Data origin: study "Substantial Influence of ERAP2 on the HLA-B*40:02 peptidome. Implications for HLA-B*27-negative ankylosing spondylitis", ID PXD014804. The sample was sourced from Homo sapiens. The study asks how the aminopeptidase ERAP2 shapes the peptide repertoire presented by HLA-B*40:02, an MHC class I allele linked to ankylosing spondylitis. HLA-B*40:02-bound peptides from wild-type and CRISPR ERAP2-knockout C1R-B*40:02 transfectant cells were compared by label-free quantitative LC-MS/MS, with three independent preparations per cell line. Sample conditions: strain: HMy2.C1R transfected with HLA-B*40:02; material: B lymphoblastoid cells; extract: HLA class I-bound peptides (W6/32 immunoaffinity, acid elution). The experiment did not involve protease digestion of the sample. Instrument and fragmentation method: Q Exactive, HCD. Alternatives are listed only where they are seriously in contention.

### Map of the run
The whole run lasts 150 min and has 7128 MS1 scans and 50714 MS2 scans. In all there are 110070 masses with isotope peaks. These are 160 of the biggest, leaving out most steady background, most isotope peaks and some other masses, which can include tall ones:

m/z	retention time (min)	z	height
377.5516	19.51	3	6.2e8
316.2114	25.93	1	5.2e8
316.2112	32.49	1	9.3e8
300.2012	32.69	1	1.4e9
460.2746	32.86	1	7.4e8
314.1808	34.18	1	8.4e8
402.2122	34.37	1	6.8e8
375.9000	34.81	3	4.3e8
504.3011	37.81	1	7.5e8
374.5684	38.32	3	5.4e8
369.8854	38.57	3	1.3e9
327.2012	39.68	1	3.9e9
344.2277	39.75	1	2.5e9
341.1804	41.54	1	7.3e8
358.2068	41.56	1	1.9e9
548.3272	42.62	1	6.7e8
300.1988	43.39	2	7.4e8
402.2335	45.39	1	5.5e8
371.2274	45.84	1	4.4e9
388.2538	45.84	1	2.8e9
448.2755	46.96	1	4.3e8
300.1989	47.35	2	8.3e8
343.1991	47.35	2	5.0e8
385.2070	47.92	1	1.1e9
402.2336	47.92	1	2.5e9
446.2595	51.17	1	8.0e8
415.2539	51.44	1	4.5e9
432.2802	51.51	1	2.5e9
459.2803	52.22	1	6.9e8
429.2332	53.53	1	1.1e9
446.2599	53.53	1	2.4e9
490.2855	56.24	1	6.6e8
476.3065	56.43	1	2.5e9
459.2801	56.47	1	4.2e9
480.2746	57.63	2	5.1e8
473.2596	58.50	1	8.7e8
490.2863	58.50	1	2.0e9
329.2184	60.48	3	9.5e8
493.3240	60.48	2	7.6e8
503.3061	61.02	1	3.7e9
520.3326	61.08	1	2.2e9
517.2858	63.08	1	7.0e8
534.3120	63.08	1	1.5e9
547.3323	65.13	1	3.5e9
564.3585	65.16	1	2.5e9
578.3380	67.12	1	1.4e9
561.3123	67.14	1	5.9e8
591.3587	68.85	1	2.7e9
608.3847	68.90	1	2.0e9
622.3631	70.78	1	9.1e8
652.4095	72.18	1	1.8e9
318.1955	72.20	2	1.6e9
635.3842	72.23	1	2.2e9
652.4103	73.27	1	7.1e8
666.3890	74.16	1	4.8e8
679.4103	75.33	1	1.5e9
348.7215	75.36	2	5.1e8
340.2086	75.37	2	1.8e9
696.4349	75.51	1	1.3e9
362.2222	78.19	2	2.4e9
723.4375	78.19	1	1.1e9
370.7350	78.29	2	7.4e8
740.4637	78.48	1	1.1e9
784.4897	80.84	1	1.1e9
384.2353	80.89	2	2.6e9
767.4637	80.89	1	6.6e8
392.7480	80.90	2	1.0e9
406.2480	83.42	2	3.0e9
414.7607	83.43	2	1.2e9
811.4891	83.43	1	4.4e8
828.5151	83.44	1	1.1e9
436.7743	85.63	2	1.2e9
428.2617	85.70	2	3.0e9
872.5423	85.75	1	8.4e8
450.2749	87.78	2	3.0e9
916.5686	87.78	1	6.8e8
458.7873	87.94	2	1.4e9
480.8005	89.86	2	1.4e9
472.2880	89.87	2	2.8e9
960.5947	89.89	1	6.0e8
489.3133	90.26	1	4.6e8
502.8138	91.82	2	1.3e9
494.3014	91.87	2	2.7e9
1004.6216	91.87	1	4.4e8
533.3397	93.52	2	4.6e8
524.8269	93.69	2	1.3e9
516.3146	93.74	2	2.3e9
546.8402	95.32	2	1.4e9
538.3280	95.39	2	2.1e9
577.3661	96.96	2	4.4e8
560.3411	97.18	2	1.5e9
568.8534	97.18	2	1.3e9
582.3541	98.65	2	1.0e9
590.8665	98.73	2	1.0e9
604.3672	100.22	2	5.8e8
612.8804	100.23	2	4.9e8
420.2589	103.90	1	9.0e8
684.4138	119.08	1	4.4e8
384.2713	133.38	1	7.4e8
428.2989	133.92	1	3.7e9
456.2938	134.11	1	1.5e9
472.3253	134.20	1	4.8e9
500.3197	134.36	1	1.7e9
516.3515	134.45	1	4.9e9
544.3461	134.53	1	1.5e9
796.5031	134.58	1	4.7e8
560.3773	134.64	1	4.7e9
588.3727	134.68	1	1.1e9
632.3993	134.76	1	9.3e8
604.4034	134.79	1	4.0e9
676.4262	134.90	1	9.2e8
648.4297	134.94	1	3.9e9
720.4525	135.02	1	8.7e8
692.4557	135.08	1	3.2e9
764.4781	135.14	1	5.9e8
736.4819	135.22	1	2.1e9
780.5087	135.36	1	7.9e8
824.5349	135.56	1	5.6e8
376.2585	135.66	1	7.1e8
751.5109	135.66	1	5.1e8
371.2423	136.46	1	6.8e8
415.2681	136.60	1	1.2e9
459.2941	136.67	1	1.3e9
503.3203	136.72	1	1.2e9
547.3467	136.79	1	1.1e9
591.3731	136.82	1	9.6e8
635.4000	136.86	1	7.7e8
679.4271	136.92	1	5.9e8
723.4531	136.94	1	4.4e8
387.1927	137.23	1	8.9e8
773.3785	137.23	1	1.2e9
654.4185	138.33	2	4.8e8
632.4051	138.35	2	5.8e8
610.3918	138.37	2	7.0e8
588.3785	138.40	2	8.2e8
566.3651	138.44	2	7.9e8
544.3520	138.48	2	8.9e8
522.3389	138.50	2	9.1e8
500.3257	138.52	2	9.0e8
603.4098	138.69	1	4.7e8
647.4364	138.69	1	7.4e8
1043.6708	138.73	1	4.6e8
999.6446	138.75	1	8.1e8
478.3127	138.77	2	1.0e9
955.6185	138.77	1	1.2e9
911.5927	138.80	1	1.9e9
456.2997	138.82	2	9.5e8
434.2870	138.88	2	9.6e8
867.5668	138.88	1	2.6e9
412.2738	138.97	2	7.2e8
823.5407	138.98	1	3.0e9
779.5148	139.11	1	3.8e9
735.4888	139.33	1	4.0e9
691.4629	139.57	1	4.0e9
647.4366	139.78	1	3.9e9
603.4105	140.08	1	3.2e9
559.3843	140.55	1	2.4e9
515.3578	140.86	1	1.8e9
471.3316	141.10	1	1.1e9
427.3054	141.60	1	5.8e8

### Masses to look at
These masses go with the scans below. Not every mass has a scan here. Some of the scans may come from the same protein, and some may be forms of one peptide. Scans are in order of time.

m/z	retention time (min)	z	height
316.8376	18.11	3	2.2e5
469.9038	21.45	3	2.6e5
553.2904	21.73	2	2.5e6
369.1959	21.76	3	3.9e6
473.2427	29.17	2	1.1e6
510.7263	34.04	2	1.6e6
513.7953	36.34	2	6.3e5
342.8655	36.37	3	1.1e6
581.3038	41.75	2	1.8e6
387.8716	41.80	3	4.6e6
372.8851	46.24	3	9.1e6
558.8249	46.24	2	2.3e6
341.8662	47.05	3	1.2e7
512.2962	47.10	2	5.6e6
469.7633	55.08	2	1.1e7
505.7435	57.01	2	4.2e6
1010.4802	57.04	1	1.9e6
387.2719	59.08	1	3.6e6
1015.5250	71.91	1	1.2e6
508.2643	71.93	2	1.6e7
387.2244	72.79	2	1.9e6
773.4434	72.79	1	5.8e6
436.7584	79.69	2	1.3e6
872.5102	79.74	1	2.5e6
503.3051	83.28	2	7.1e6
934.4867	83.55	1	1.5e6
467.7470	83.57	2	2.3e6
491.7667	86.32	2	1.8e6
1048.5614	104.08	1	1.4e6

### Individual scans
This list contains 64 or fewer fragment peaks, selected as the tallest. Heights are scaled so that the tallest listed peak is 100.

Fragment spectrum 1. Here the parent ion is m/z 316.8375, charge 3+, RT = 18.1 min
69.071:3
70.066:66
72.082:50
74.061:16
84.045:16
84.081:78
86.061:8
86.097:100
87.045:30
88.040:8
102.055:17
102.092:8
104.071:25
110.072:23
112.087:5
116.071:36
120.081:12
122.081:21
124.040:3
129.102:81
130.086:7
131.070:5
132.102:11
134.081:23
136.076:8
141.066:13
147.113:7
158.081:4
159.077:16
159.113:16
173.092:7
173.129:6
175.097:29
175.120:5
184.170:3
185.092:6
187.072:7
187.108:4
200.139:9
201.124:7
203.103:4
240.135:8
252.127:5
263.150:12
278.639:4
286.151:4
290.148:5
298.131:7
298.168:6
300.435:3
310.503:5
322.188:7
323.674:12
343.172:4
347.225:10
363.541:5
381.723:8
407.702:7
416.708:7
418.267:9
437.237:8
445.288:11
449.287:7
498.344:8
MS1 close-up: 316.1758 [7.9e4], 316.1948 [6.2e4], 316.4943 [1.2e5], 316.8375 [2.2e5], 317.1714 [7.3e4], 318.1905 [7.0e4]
What each peak is:
y1 +L: 132.102
y3 +KS: 347.225
y4 +A: 418.267
y7(2+) +KDT: 381.723
b2 +GE: 187.072
y2-H2O: 201.124
y8-H2O(2+): 437.237
a2: 159.077
imm(T): 74.061
imm(E-H2O): 84.045
imm(K-NH3): 84.081
imm(L/I): 86.097
imm(D): 88.040
imm(E): 102.055
Peptide call: GEKDTAKSL
Certainty: tentative
Source protein: Major vault protein (MVP, Q14764), if the peptide is right

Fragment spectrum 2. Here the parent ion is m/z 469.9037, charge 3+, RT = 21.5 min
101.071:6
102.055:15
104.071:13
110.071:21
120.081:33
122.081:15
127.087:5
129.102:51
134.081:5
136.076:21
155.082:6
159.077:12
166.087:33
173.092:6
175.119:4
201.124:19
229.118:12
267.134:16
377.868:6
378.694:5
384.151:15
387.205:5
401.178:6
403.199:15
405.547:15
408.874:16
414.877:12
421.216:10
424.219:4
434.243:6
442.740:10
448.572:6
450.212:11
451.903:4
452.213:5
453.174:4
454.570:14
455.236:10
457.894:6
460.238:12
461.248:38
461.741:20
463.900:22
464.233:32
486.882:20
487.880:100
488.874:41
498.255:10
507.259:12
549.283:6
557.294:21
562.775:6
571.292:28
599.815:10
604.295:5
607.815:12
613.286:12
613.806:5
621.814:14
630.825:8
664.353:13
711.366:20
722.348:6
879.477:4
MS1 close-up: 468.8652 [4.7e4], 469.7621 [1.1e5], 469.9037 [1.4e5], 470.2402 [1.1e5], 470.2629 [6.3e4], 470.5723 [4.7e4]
What each peak is:
y1 +F: 166.087
y2 +T: 267.134
b6(2+): 378.694
b7(2+) +K: 442.740
b8(2+) +E: 507.259
b9(2+) +Q: 571.292
b10(2+) +T: 621.814
y7-NH3(2+): 460.238
b8-H2O(2+): 498.255
b9-NH3(2+): 562.775
precursor-H2O(3+): 463.900
precursor-NH3(3+): 464.233
imm(Q): 101.071
imm(E): 102.055
imm(F): 120.081
Peptide call: READRQKEQTF
Certainty: fairly confident
Source protein: 2-hydroxyacyl-CoA lyase 2 (ILVBL, A1L0T0)

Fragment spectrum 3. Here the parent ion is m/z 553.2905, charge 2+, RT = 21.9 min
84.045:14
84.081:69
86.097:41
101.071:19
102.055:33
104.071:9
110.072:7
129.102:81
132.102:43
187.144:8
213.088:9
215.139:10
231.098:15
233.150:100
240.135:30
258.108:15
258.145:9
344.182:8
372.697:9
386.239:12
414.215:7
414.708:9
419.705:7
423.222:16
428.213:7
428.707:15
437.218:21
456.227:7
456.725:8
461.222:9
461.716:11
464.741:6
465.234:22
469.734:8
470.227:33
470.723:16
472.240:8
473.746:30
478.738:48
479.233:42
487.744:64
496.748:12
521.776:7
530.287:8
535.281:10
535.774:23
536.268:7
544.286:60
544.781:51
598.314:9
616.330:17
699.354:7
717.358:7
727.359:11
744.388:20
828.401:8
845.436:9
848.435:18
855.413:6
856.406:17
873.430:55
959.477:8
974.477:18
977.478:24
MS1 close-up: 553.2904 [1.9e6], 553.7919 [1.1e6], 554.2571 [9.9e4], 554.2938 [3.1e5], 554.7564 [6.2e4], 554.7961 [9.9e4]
What each peak is:
y1 +L: 132.102
y2 +T: 233.150
y7: 848.435
y8 +E: 977.478
b2 +KE: 258.145
b3 +K: 386.239
b5 +TE: 616.330
b6 +Q: 744.388
b6(2+): 372.697
b7 +E: 873.430
b7(2+): 437.218
b8 +T: 974.477
b8(2+): 487.744
y2-H2O: 215.139
y3-H2O: 344.182
y4-H2O: 472.240
b2-H2O: 240.135
b5-H2O: 598.314
b6-NH3: 727.359
b7-H2O: 855.413
b7-NH3: 856.406
b7-H2O(2+): 428.213
b7-NH3(2+): 428.707
b8-H2O(2+): 478.738
b8-NH3(2+): 479.233
a7: 845.436
precursor-H2O(2+): 544.286
precursor-NH3(2+): 544.781
TE-H2O internal: 213.088
TE internal: 231.098
EQ internal: 258.108
imm(E-H2O): 84.045
imm(K-NH3): 84.081
imm(L/I): 86.097
imm(Q): 101.071
imm(E): 102.055
Peptide call: KEKTEQETL
Certainty: confident
Source protein: Sperm-associated antigen 5 (SPAG5, Q96R06)

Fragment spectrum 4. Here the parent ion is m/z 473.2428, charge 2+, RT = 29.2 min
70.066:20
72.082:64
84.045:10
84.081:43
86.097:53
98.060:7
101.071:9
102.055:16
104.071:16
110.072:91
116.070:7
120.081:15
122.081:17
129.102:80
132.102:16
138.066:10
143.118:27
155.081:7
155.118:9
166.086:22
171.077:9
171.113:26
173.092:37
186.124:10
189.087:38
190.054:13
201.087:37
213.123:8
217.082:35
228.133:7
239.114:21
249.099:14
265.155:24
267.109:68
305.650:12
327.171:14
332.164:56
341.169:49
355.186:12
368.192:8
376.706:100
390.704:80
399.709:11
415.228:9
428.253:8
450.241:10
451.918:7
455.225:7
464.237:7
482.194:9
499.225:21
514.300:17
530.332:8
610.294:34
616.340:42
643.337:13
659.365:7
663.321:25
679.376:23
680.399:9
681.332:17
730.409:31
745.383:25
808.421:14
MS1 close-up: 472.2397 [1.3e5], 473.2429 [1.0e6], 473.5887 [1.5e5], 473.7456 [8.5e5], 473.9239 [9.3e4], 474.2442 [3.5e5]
What each peak is:
y1 +F: 166.086
y2 +V: 265.155
y7: 679.376
y8 +E: 808.421
b2 +HE: 267.109
b5 +ASG: 482.194
b6 +K: 610.294
b6(2+): 305.650
b7 +A: 681.332
b7(2+): 341.169
b8(2+) +V: 390.704
b2-H2O: 249.099
b7-H2O: 663.321
b7-H2O(2+): 332.164
a2: 239.114
precursor-H2O(2+): 464.237
AV-CO internal: 143.118
AV internal: 171.113
EA-CO internal: 173.092
GK internal: 186.124
EA internal: 201.087
imm(V): 72.082
imm(E-H2O): 84.045
imm(K-NH3): 84.081
imm(E): 102.055
imm(H): 110.072
imm(F): 120.081
Peptide call: HEASGKAVF
Certainty: confident
Source protein: Argininosuccinate lyase (ASL, P04424)

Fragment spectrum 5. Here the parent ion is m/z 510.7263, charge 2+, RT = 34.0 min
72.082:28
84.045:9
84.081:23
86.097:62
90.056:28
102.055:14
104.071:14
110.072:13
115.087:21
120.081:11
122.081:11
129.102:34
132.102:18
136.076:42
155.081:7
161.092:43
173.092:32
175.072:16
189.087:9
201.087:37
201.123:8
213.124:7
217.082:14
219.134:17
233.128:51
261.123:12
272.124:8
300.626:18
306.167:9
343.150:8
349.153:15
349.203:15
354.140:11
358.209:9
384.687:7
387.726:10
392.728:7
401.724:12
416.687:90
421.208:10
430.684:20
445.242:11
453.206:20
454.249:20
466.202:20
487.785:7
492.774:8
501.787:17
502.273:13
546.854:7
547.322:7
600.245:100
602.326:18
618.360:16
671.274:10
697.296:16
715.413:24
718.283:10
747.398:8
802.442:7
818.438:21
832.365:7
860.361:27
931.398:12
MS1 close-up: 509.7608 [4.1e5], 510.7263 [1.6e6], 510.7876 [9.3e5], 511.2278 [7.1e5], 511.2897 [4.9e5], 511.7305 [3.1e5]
What each peak is:
y1 +A: 90.056
y2 +A: 161.092
y4 +PY: 421.208
b2 +SE: 217.082
b3 +H: 354.140
b4 +V: 453.206
b5 +M[+15.9949]: 600.245
b5(2+): 300.626
b6 +P: 697.296
b6(2+): 349.153
b7 +Y: 860.361
b7(2+): 430.684
b8 +A: 931.398
b8(2+): 466.202
a2: 189.087
a7: 832.365
imm(V): 72.082
imm(E-H2O): 84.045
imm(E): 102.055
imm(H): 110.072
imm(Y): 136.076
Peptide call: SEHVM[+15.9949]PYAA
Certainty: confident
Source protein: Glutamate receptor ionotropic, NMDA 2A (GRIN2A, Q12879)

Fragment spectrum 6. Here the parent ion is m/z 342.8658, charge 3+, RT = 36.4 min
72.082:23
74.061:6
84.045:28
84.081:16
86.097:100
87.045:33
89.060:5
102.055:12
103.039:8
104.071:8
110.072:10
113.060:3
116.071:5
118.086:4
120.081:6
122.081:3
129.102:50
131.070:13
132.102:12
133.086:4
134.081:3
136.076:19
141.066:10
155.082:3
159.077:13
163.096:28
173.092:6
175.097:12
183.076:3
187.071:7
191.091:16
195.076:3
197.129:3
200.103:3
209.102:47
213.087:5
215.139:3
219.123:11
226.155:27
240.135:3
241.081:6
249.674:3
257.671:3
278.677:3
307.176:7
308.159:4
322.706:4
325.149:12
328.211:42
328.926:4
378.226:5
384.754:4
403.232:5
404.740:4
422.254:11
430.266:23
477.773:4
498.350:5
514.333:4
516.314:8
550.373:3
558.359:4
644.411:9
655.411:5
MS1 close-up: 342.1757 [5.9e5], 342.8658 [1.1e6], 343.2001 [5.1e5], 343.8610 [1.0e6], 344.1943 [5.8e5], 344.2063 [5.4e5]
What each peak is:
y1 +V: 118.086
y4 +PKS: 430.266
y5 +K: 558.359
y6 +P: 655.411
y6(2+): 328.211
y7(2+) +I: 384.754
b2-H2O: 241.081
b7-NH3(2+): 403.232
a1: 102.055
imm(V): 72.082
imm(E-H2O): 84.045
imm(K-NH3): 84.081
imm(L/I): 86.097
Peptide call: EEIPKPKSV
Certainty: confident
Source protein: Eukaryotic peptide chain release factor GTP-binding subunit ERF3A (GSPT1, P15170)

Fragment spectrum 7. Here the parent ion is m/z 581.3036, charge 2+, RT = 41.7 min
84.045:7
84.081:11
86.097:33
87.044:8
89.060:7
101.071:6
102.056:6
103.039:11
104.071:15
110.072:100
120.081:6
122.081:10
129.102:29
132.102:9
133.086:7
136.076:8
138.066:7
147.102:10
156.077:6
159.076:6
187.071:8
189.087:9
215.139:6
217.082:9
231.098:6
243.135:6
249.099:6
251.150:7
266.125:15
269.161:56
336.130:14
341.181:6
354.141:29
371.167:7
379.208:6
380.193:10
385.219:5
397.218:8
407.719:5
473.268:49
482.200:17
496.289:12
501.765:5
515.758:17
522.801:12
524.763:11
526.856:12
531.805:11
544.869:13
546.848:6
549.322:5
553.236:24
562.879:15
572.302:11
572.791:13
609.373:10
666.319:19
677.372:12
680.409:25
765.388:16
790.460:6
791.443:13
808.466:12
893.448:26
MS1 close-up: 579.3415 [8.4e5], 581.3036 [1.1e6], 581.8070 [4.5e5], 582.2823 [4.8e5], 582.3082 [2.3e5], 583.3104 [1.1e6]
What each peak is:
y1 +L: 132.102
y2 +H: 269.161
y3 +Q: 397.218
y4 +V: 496.289
y5 +I: 609.373
y6 +A: 680.409
y7 +Q: 808.466
y8(2+) +H: 473.268
b2 +SE: 217.082
b3 +H: 354.141
b4 +Q: 482.200
b5 +A: 553.236
b6 +I: 666.319
b7 +V: 765.388
b8 +Q: 893.448
b9(2+) +H: 515.758
y2-H2O: 251.150
y3-H2O: 379.208
y3-NH3: 380.193
y7-NH3: 791.443
b3-H2O: 336.130
a2: 189.087
precursor-H2O(2+): 572.302
precursor-NH3(2+): 572.791
HQ internal: 266.125
imm(E-H2O): 84.045
imm(L/I): 86.097
imm(Q): 101.071
imm(E): 102.056
imm(H): 110.072
Peptide call: SEHQAIVQHL
Certainty: confident
Source protein: Protein RRP5 homolog (PDCD11, Q14690)

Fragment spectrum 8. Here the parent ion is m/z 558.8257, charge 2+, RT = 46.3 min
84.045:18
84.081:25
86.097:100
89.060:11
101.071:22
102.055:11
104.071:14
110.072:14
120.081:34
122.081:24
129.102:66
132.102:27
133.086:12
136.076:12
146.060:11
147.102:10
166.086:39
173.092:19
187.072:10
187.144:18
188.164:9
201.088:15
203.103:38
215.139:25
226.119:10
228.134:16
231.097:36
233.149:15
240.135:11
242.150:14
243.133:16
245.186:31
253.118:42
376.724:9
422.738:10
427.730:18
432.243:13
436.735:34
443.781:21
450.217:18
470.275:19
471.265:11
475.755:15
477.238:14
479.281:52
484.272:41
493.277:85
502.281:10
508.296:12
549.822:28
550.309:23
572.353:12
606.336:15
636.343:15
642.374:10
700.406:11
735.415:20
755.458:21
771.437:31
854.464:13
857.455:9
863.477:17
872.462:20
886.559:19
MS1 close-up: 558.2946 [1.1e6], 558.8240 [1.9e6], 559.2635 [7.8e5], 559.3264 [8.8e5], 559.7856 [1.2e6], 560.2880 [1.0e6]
What each peak is:
y1 +L: 132.102
y2 +I: 245.186
y7: 886.559
y7(2+): 443.781
y8(2+) +E: 508.296
b2 +TE: 231.097
b7: 872.462
b7(2+): 436.735
b8(2+) +I: 493.277
b5-H2O: 606.336
b7-H2O: 854.464
b7-H2O(2+): 427.730
b8-H2O(2+): 484.272
a2: 203.103
precursor-H2O(2+): 549.822
precursor-NH3(2+): 550.309
TI-CO internal: 187.144
TI internal: 215.139
imm(E-H2O): 84.045
imm(K-NH3): 84.081
imm(L/I): 86.097
imm(E): 102.055
imm(H): 110.072
imm(F): 120.081
Peptide call: TEKKHFTIL
Certainty: fairly confident
Source protein: Eukaryotic peptide chain release factor GTP-binding subunit ERF3A (GSPT1, P15170)

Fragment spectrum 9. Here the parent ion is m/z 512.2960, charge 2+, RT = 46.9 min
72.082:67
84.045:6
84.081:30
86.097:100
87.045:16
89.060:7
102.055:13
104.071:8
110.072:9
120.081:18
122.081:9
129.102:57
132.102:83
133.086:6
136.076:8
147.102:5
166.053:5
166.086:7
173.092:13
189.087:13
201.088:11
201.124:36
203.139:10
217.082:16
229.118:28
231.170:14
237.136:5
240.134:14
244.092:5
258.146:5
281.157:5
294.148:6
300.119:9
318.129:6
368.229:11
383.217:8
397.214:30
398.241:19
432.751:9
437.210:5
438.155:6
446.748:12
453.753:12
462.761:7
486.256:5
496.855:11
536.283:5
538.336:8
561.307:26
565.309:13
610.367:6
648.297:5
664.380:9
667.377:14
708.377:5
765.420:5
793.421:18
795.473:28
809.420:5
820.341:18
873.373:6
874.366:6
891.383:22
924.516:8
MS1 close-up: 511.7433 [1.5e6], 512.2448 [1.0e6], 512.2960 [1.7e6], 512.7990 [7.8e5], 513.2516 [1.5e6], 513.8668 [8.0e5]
What each peak is:
y1 +L: 132.102
y2 +V: 231.170
y3 +H: 368.229
y5 +GI: 538.336
y6 +E: 667.377
y7 +K: 795.473
y7(2+): 398.241
y8 +E: 924.516
y8(2+): 462.761
b2 +VE: 229.118
b4 +KE: 486.256
b7 +GIH: 793.421
b7(2+): 397.214
b8(2+) +V: 446.748
y8-H2O(2+): 453.753
a2: 201.124
HV internal: 237.136
EK-H2O internal: 240.134
EK internal: 258.146
imm(V): 72.082
imm(E-H2O): 84.045
imm(K-NH3): 84.081
imm(L/I): 86.097
imm(E): 102.055
imm(H): 110.072
Peptide call: VEKEGIHVL
Certainty: confident
Source protein: Protein tyrosine phosphatase type IVA 1 (PTP4A1, Q93096) (or a close relative)

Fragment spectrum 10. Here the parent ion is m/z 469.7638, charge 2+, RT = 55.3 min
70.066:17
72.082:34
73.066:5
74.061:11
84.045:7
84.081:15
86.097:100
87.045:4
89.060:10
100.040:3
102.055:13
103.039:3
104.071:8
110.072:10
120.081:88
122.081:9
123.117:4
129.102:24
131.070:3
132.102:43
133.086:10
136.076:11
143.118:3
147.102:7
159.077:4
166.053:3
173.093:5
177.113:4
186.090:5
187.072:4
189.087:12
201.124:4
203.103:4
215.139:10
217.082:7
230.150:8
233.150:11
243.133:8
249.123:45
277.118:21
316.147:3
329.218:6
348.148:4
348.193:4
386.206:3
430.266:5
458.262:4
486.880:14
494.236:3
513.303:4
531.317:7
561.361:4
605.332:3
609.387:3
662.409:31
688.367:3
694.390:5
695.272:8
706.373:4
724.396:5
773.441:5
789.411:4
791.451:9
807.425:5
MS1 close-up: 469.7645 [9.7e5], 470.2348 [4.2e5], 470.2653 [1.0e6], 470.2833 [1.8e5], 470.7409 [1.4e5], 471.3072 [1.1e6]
What each peak is:
y1 +L: 132.102
y2 +T: 233.150
y5 +KVT: 561.361
y6 +T: 662.409
y7 +E: 791.451
b2 +FE: 277.118
b5 +TKV: 605.332
b6 +T: 706.373
b7 +T: 807.425
y2-H2O: 215.139
y7-H2O: 773.441
b6-H2O: 688.367
b7-H2O: 789.411
a2: 249.123
VT internal: 201.124
TT internal: 203.103
TK internal: 230.150
TKV internal: 329.218
TKVT internal: 430.266
ETKV internal: 458.262
imm(V): 72.082
imm(T): 74.061
imm(E-H2O): 84.045
imm(K-NH3): 84.081
imm(L/I): 86.097
imm(E): 102.055
imm(F): 120.081
Peptide call: FETKVTTL
Certainty: confident
Source protein: Mitochondrial-processing peptidase subunit alpha (PMPCA, Q10713)

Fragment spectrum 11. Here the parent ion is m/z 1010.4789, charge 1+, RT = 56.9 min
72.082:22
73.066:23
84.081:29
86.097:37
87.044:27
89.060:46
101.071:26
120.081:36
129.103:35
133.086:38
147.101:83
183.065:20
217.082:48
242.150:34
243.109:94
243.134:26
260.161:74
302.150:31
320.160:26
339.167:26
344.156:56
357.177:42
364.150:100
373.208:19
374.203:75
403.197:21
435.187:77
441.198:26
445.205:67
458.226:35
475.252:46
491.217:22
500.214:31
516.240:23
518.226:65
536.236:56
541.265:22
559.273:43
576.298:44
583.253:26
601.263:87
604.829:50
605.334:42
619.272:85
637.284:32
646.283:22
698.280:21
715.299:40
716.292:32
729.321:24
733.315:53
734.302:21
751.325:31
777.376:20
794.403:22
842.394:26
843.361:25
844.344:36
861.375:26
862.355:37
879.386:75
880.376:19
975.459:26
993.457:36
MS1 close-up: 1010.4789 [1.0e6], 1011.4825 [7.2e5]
What each peak is:
y2 +QI: 260.161
y3 +N: 374.203
y4 +T: 475.252
y5 +T: 576.298
y7 +FA: 794.403
b2 +SE: 217.082
b3 +F: 364.150
b4 +A: 435.187
b5 +T: 536.236
b6 +T: 637.284
b7 +N: 751.325
b8 +Q: 879.386
y2-H2O: 242.150
y4-NH3: 458.226
y5-NH3: 559.273
y7-NH3: 777.376
b5-H2O: 518.226
b6-H2O: 619.272
b7-H2O: 733.315
b7-NH3: 734.302
b8-H2O: 861.375
b8-NH3: 862.355
precursor-NH3: 993.457
NQ internal: 243.109
FAT-H2O internal: 302.150
FAT internal: 320.160
TNQ internal: 344.156
TTNQ internal: 445.205
imm(L/I): 86.097
imm(Q): 101.071
imm(F): 120.081
Peptide call: SEFATTNQI
Certainty: confident
Source protein: COMM domain-containing protein 7 (COMMD7, Q86VX2)

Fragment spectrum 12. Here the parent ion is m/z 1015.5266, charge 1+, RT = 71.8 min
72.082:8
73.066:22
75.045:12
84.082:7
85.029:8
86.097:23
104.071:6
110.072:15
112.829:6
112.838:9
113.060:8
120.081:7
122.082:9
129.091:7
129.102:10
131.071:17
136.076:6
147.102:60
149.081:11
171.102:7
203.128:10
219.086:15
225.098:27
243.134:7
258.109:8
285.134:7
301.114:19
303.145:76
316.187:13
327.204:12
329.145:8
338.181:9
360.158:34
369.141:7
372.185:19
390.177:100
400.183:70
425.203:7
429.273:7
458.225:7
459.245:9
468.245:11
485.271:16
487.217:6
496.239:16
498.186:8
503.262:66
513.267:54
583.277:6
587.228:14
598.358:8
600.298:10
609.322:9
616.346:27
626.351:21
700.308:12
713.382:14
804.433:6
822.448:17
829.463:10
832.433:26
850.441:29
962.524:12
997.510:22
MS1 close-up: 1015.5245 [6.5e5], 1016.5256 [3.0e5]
What each peak is:
y2 +HF: 303.145
y3 +S: 390.177
y4 +I: 503.262
y5 +I: 616.346
y7 +NV: 829.463
b3 +GEN: 301.114
b4 +V: 400.183
b5 +I: 513.267
b6 +I: 626.351
b7 +S: 713.382
b8 +H: 850.441
y2-H2O: 285.134
b5-NH3: 496.239
b6-NH3: 609.322
b8-H2O: 832.433
a4: 372.185
a5: 485.271
a6: 598.358
a8: 822.448
precursor-H2O: 997.510
SH internal: 225.098
NVI internal: 327.204
ISH internal: 338.181
imm(V): 72.082
imm(L/I): 86.097
imm(H): 110.072
imm(F): 120.081
Peptide call: GENVIISHF
Certainty: confident
Source protein: Patatin-like phospholipase domain-containing protein 2 (PNPLA2, Q96AD5)

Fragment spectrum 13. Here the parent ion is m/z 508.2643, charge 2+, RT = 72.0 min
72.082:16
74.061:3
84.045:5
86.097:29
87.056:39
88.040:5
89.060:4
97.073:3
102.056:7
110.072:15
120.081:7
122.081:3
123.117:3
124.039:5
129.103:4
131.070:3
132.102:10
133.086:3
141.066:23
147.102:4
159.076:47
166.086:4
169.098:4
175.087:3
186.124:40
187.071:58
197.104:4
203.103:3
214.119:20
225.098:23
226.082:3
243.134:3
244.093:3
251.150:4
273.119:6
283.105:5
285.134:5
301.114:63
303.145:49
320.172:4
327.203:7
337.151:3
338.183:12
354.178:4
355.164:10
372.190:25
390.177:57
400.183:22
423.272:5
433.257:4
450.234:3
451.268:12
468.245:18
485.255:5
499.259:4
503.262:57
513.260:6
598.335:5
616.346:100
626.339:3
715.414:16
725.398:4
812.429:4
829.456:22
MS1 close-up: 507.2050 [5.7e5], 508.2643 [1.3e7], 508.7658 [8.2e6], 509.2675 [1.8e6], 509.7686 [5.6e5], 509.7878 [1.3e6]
The same neutral mass as scan 12, in a different charge state and at about the same time. Recurring here: that scan's b3, b4, y2, y3, y4, y5 and y7.
What each peak is:
y1 +F: 166.086
y2 +H: 303.145
y3 +S: 390.177
y4 +I: 503.262
y5 +I: 616.346
y6 +V: 715.414
y7 +N: 829.456
b2 +GE: 187.071
b3 +N: 301.114
b4 +V: 400.183
y2-H2O: 285.134
y4-H2O: 485.255
y5-H2O: 598.335
y7-NH3: 812.429
b3-H2O: 283.105
a2: 159.076
a3: 273.119
a4: 372.190
precursor-H2O(2+): 499.259
NV-CO internal: 186.124
SH-CO internal: 197.104
NV internal: 214.119
SH internal: 225.098
EN-H2O internal: 226.082
EN internal: 244.093
ISH-H2O internal: 320.172
NVI internal: 327.203
ISH internal: 338.183
IISH internal: 451.268
imm(V): 72.082
imm(E-H2O): 84.045
imm(L/I): 86.097
imm(N): 87.056
imm(E): 102.056
imm(H): 110.072
imm(F): 120.081
Peptide call: GENVIISHF
Certainty: confident
Source protein: Patatin-like phospholipase domain-containing protein 2 (PNPLA2, Q96AD5)

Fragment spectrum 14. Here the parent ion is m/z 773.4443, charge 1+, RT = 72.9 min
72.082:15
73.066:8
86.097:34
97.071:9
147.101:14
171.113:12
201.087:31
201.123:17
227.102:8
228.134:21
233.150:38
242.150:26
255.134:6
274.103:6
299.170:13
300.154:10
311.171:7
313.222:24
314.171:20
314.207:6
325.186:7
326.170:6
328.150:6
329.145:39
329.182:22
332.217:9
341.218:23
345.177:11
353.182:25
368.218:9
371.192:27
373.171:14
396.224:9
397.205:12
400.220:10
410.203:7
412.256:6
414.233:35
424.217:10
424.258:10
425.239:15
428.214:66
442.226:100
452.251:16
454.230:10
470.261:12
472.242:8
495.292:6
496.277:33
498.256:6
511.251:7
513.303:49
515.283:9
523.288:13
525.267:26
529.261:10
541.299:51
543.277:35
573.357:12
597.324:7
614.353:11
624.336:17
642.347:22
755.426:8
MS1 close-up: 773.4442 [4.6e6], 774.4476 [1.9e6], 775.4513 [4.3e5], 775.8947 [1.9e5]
What each peak is:
y2 +TL: 233.150
y3 +V: 332.217
y6 +IGA: 573.357
b2 +AE: 201.087
b3 +I: 314.171
b4 +G: 371.192
b5 +A: 442.226
b6 +V: 541.299
b7 +T: 642.347
y3-H2O: 314.207
b4-H2O: 353.182
b5-H2O: 424.217
b6-H2O: 523.288
b7-H2O: 624.336
a5: 414.233
a6: 513.303
a7: 614.353
precursor-H2O: 755.426
GAV internal: 228.134
IGA internal: 242.150
EIG internal: 300.154
GAVT internal: 329.182
IGAV internal: 341.218
imm(V): 72.082
imm(L/I): 86.097
Peptide call: AEIGAVTL
Certainty: confident
Source protein: tRNA-splicing endonuclease subunit Sen34 (TSEN34, Q9BSV6)

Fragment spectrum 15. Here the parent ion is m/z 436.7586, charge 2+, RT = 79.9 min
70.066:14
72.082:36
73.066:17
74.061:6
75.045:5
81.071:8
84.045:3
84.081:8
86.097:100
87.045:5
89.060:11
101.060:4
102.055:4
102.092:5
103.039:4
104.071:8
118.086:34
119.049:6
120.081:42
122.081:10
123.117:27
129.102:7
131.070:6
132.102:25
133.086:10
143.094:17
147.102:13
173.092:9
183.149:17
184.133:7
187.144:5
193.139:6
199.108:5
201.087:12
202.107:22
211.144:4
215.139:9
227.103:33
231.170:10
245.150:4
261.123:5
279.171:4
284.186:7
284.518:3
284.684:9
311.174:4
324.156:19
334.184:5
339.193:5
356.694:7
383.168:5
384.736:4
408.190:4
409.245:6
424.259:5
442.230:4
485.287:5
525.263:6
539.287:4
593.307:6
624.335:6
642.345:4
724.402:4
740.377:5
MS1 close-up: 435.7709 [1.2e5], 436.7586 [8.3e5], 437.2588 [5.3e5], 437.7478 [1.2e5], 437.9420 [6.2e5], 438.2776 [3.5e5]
Compared with scan 14, the neutral mass is about 99.07 Da heavier. Shared peaks include scan 14's b2, b5 and b7.
What each peak is:
y1 +V: 118.086
y2 +L: 231.170
b2 +AE: 201.087
b5 +IGA: 442.230
b7 +VT: 642.345
b7-H2O: 624.335
a2: 173.092
imm(V): 72.082
imm(T): 74.061
imm(E-H2O): 84.045
imm(L/I): 86.097
imm(E): 102.055
Peptide call: AEIGAVTLV
Certainty: fairly confident
Source protein: tRNA-splicing endonuclease subunit Sen34 (TSEN34, Q9BSV6)

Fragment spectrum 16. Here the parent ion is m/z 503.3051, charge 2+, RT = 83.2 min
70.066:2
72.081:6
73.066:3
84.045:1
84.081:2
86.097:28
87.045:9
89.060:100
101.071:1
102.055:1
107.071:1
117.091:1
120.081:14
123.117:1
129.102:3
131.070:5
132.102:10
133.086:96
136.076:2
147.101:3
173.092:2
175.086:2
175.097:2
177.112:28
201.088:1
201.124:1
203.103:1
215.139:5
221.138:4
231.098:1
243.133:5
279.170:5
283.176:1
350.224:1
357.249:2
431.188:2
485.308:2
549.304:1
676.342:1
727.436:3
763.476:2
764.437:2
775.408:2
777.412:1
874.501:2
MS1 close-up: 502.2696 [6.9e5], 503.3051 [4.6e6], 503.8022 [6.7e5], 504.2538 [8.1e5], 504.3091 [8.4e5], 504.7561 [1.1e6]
What each peak is:
y1 +L: 132.102
y2 +F: 279.170
y7: 763.476
b2 +LE: 243.133
b7: 727.436
b8 +F: 874.501
a2: 215.139
imm(V): 72.081
imm(E-H2O): 84.045
imm(K-NH3): 84.081
imm(L/I): 86.097
imm(E): 102.055
imm(F): 120.081
Peptide call: LEKVGSIFL
Certainty: fairly confident
Source protein: COMM domain-containing protein 7 (COMMD7, Q86VX2)

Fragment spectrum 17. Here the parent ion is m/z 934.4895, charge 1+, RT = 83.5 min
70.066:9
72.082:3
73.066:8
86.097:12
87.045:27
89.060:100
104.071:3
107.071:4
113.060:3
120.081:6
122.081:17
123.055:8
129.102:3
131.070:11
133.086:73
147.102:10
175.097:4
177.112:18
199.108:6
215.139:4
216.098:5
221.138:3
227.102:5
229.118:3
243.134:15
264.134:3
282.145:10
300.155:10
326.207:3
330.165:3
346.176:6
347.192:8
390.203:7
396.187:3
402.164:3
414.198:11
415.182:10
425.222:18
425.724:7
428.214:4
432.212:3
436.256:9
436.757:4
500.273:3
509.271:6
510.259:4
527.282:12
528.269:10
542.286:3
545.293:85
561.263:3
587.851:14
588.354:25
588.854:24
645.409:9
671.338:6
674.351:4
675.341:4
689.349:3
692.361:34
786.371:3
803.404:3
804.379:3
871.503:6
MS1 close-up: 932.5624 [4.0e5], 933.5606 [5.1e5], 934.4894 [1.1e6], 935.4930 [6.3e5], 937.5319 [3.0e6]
What each peak is:
y3 +TNL: 347.192
y5 +PT: 545.293
y6 +F: 692.361
b2 +IE: 243.134
b3 +F: 390.203
b6 +PTT: 689.349
y5-H2O: 527.282
y5-NH3: 528.269
y6-H2O: 674.351
y6-NH3: 675.341
y7-NH3: 804.379
b6-H2O: 671.338
b7-NH3: 786.371
a2: 215.139
PTT-H2O internal: 282.145
PTT internal: 300.155
FPT internal: 346.176
PTTN internal: 414.198
imm(P): 70.066
imm(L/I): 86.097
imm(F): 120.081
Peptide call: IEFPTTNL
Certainty: confident
Source protein: Ubiquitin carboxyl-terminal hydrolase 24 (USP24, Q9UPU5)

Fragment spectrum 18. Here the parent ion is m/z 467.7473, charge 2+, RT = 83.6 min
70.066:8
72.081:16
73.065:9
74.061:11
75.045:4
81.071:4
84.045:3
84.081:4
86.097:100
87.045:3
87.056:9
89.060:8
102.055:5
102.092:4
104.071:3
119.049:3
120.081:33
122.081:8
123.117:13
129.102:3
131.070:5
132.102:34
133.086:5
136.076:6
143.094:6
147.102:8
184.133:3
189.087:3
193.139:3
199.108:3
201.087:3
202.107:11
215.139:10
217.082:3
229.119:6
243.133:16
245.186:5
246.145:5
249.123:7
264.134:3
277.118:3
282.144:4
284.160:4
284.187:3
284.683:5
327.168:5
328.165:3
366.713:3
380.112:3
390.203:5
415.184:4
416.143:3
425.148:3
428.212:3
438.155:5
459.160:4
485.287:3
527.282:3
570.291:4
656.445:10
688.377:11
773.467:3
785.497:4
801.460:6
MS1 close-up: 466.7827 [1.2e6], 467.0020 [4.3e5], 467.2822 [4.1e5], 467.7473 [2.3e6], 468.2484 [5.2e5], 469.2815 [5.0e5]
What each peak is:
y1 +L: 132.102
y2 +N: 246.145
b2 +IE: 243.133
b3 +F: 390.203
y2-NH3: 229.119
y5-H2O: 527.282
b5-H2O: 570.291
a2: 215.139
PT internal: 199.108
EF-CO internal: 249.123
EF internal: 277.118
imm(P): 70.066
imm(T): 74.061
imm(E-H2O): 84.045
imm(L/I): 86.097
imm(N): 87.056
imm(E): 102.055
imm(F): 120.081
Peptide call: IEFPTTNL
Certainty: fairly confident
Source protein: Ubiquitin carboxyl-terminal hydrolase 24 (USP24, Q9UPU5)

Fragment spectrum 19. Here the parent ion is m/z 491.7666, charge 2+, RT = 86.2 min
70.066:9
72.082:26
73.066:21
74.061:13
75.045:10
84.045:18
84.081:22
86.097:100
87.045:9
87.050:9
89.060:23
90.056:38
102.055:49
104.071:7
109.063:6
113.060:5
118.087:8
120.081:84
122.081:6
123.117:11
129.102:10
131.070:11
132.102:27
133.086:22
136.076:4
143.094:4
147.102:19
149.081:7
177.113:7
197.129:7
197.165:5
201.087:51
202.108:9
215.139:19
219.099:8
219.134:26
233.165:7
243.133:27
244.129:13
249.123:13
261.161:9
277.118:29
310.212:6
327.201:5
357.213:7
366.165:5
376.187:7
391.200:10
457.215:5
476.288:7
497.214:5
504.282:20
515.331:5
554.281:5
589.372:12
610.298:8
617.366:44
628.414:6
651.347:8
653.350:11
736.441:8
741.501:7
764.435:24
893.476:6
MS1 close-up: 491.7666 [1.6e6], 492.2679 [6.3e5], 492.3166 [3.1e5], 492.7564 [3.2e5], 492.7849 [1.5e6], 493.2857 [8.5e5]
What each peak is:
y1 +A: 90.056
y2 +E: 219.099
y3 +F: 366.165
b2 +KD: 244.129
b3 +F: 391.200
b4 +I: 504.282
b5 +I: 617.366
b6 +F: 764.435
b7 +E: 893.476
y2-H2O: 201.087
a4: 476.288
a5: 589.372
a6: 736.441
DFI internal: 376.187
imm(E-H2O): 84.045
imm(K-NH3): 84.081
imm(L/I): 86.097
imm(E): 102.055
imm(F): 120.081
Peptide call: KDFIIFEA
Certainty: confident
Source protein: Serine/threonine-protein phosphatase 4 catalytic subunit (PPP4C, P60510)

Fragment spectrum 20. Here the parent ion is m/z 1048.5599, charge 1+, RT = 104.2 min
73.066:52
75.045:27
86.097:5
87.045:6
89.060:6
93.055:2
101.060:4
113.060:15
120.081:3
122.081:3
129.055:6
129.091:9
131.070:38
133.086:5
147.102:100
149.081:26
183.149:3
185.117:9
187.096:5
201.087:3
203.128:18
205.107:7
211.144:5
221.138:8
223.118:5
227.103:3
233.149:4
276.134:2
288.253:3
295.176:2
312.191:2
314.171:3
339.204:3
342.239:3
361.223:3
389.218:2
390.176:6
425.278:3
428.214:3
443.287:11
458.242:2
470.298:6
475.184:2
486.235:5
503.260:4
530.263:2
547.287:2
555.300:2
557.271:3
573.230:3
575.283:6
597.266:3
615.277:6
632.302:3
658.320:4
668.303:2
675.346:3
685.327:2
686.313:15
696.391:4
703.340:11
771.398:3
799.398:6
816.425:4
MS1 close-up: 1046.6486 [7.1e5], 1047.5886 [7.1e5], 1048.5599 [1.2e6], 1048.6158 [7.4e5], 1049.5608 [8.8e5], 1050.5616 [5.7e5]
What each peak is:
y2 +TL: 233.149
b2 +AE: 201.087
b3 +L: 314.171
b4 +N: 428.214
b5 +F: 575.283
b6 +G: 632.302
b7 +A: 703.340
b8 +I: 816.425
b5-H2O: 557.271
b6-NH3: 615.277
b7-H2O: 685.327
b7-NH3: 686.313
b8-NH3: 799.398
a5: 547.287
a7: 675.346
imm(L/I): 86.097
imm(F): 120.081
Peptide call: AELNFGAITL
Certainty: fairly confident
Source protein: Argininosuccinate lyase (ASL, P04424)

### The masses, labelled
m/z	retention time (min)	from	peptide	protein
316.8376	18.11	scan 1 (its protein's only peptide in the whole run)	GEKDTAKSL (uncertain)	MVP, if the peptide is right (rests on one peptide)
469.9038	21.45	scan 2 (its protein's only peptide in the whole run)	READRQKEQTF	ILVBL (rests on one peptide)
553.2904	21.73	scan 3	KEKTEQETL	SPAG5
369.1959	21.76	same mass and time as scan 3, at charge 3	KEKTEQETL	SPAG5
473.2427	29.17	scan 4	HEASGKAVF	ASL
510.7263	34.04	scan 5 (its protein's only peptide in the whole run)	SEHVM[+15.9949]PYAA	GRIN2A (rests on one peptide)
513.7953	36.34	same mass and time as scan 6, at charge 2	EEIPKPKSV	GSPT1
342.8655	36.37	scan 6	EEIPKPKSV	GSPT1
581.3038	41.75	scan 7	SEHQAIVQHL	PDCD11
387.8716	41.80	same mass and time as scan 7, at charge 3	SEHQAIVQHL	PDCD11
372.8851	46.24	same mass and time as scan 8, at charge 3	TEKKHFTIL	GSPT1
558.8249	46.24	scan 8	TEKKHFTIL	GSPT1
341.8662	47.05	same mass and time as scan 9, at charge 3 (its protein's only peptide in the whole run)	VEKEGIHVL	PTP4A1 (or a close relative) (rests on one peptide)
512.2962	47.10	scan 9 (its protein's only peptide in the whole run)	VEKEGIHVL	PTP4A1 (or a close relative) (rests on one peptide)
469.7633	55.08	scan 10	FETKVTTL	PMPCA
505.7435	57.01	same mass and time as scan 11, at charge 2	SEFATTNQI	COMMD7
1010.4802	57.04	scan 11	SEFATTNQI	COMMD7
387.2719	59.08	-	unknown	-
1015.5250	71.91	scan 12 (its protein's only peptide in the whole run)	GENVIISHF	PNPLA2 (rests on one peptide)
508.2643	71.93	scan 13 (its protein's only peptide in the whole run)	GENVIISHF	PNPLA2 (rests on one peptide)
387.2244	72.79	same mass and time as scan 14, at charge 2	AEIGAVTL	TSEN34
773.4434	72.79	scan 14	AEIGAVTL	TSEN34
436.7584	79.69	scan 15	AEIGAVTLV	TSEN34
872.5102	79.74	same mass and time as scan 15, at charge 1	AEIGAVTLV	TSEN34
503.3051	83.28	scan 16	LEKVGSIFL	COMMD7
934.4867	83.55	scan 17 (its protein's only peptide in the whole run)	IEFPTTNL	USP24 (rests on one peptide)
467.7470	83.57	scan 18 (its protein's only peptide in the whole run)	IEFPTTNL	USP24 (rests on one peptide)
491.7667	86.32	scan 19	KDFIIFEA	PPP4C
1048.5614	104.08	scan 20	AELNFGAITL	ASL

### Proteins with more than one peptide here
- Scans 4 and 20: 2 peptides of Argininosuccinate lyase (ASL, P04424). These scans cover residues 218-227 and 388-396 of its 464 residues.
- Scans 6 and 8: 2 peptides of Eukaryotic peptide chain release factor GTP-binding subunit ERF3A (GSPT1, P15170). These scans cover residues 55-63 and 149-157 of its 499 residues.
- Scans 11 and 16: 2 peptides of COMM domain-containing protein 7 (COMMD7, Q86VX2). These scans cover residues 55-63 and 150-158 of its 200 residues.
- Scans 14 and 15: 2 peptides of tRNA-splicing endonuclease subunit Sen34 (TSEN34, Q9BSV6). These scans cover residues 61-69 of its 310 residues.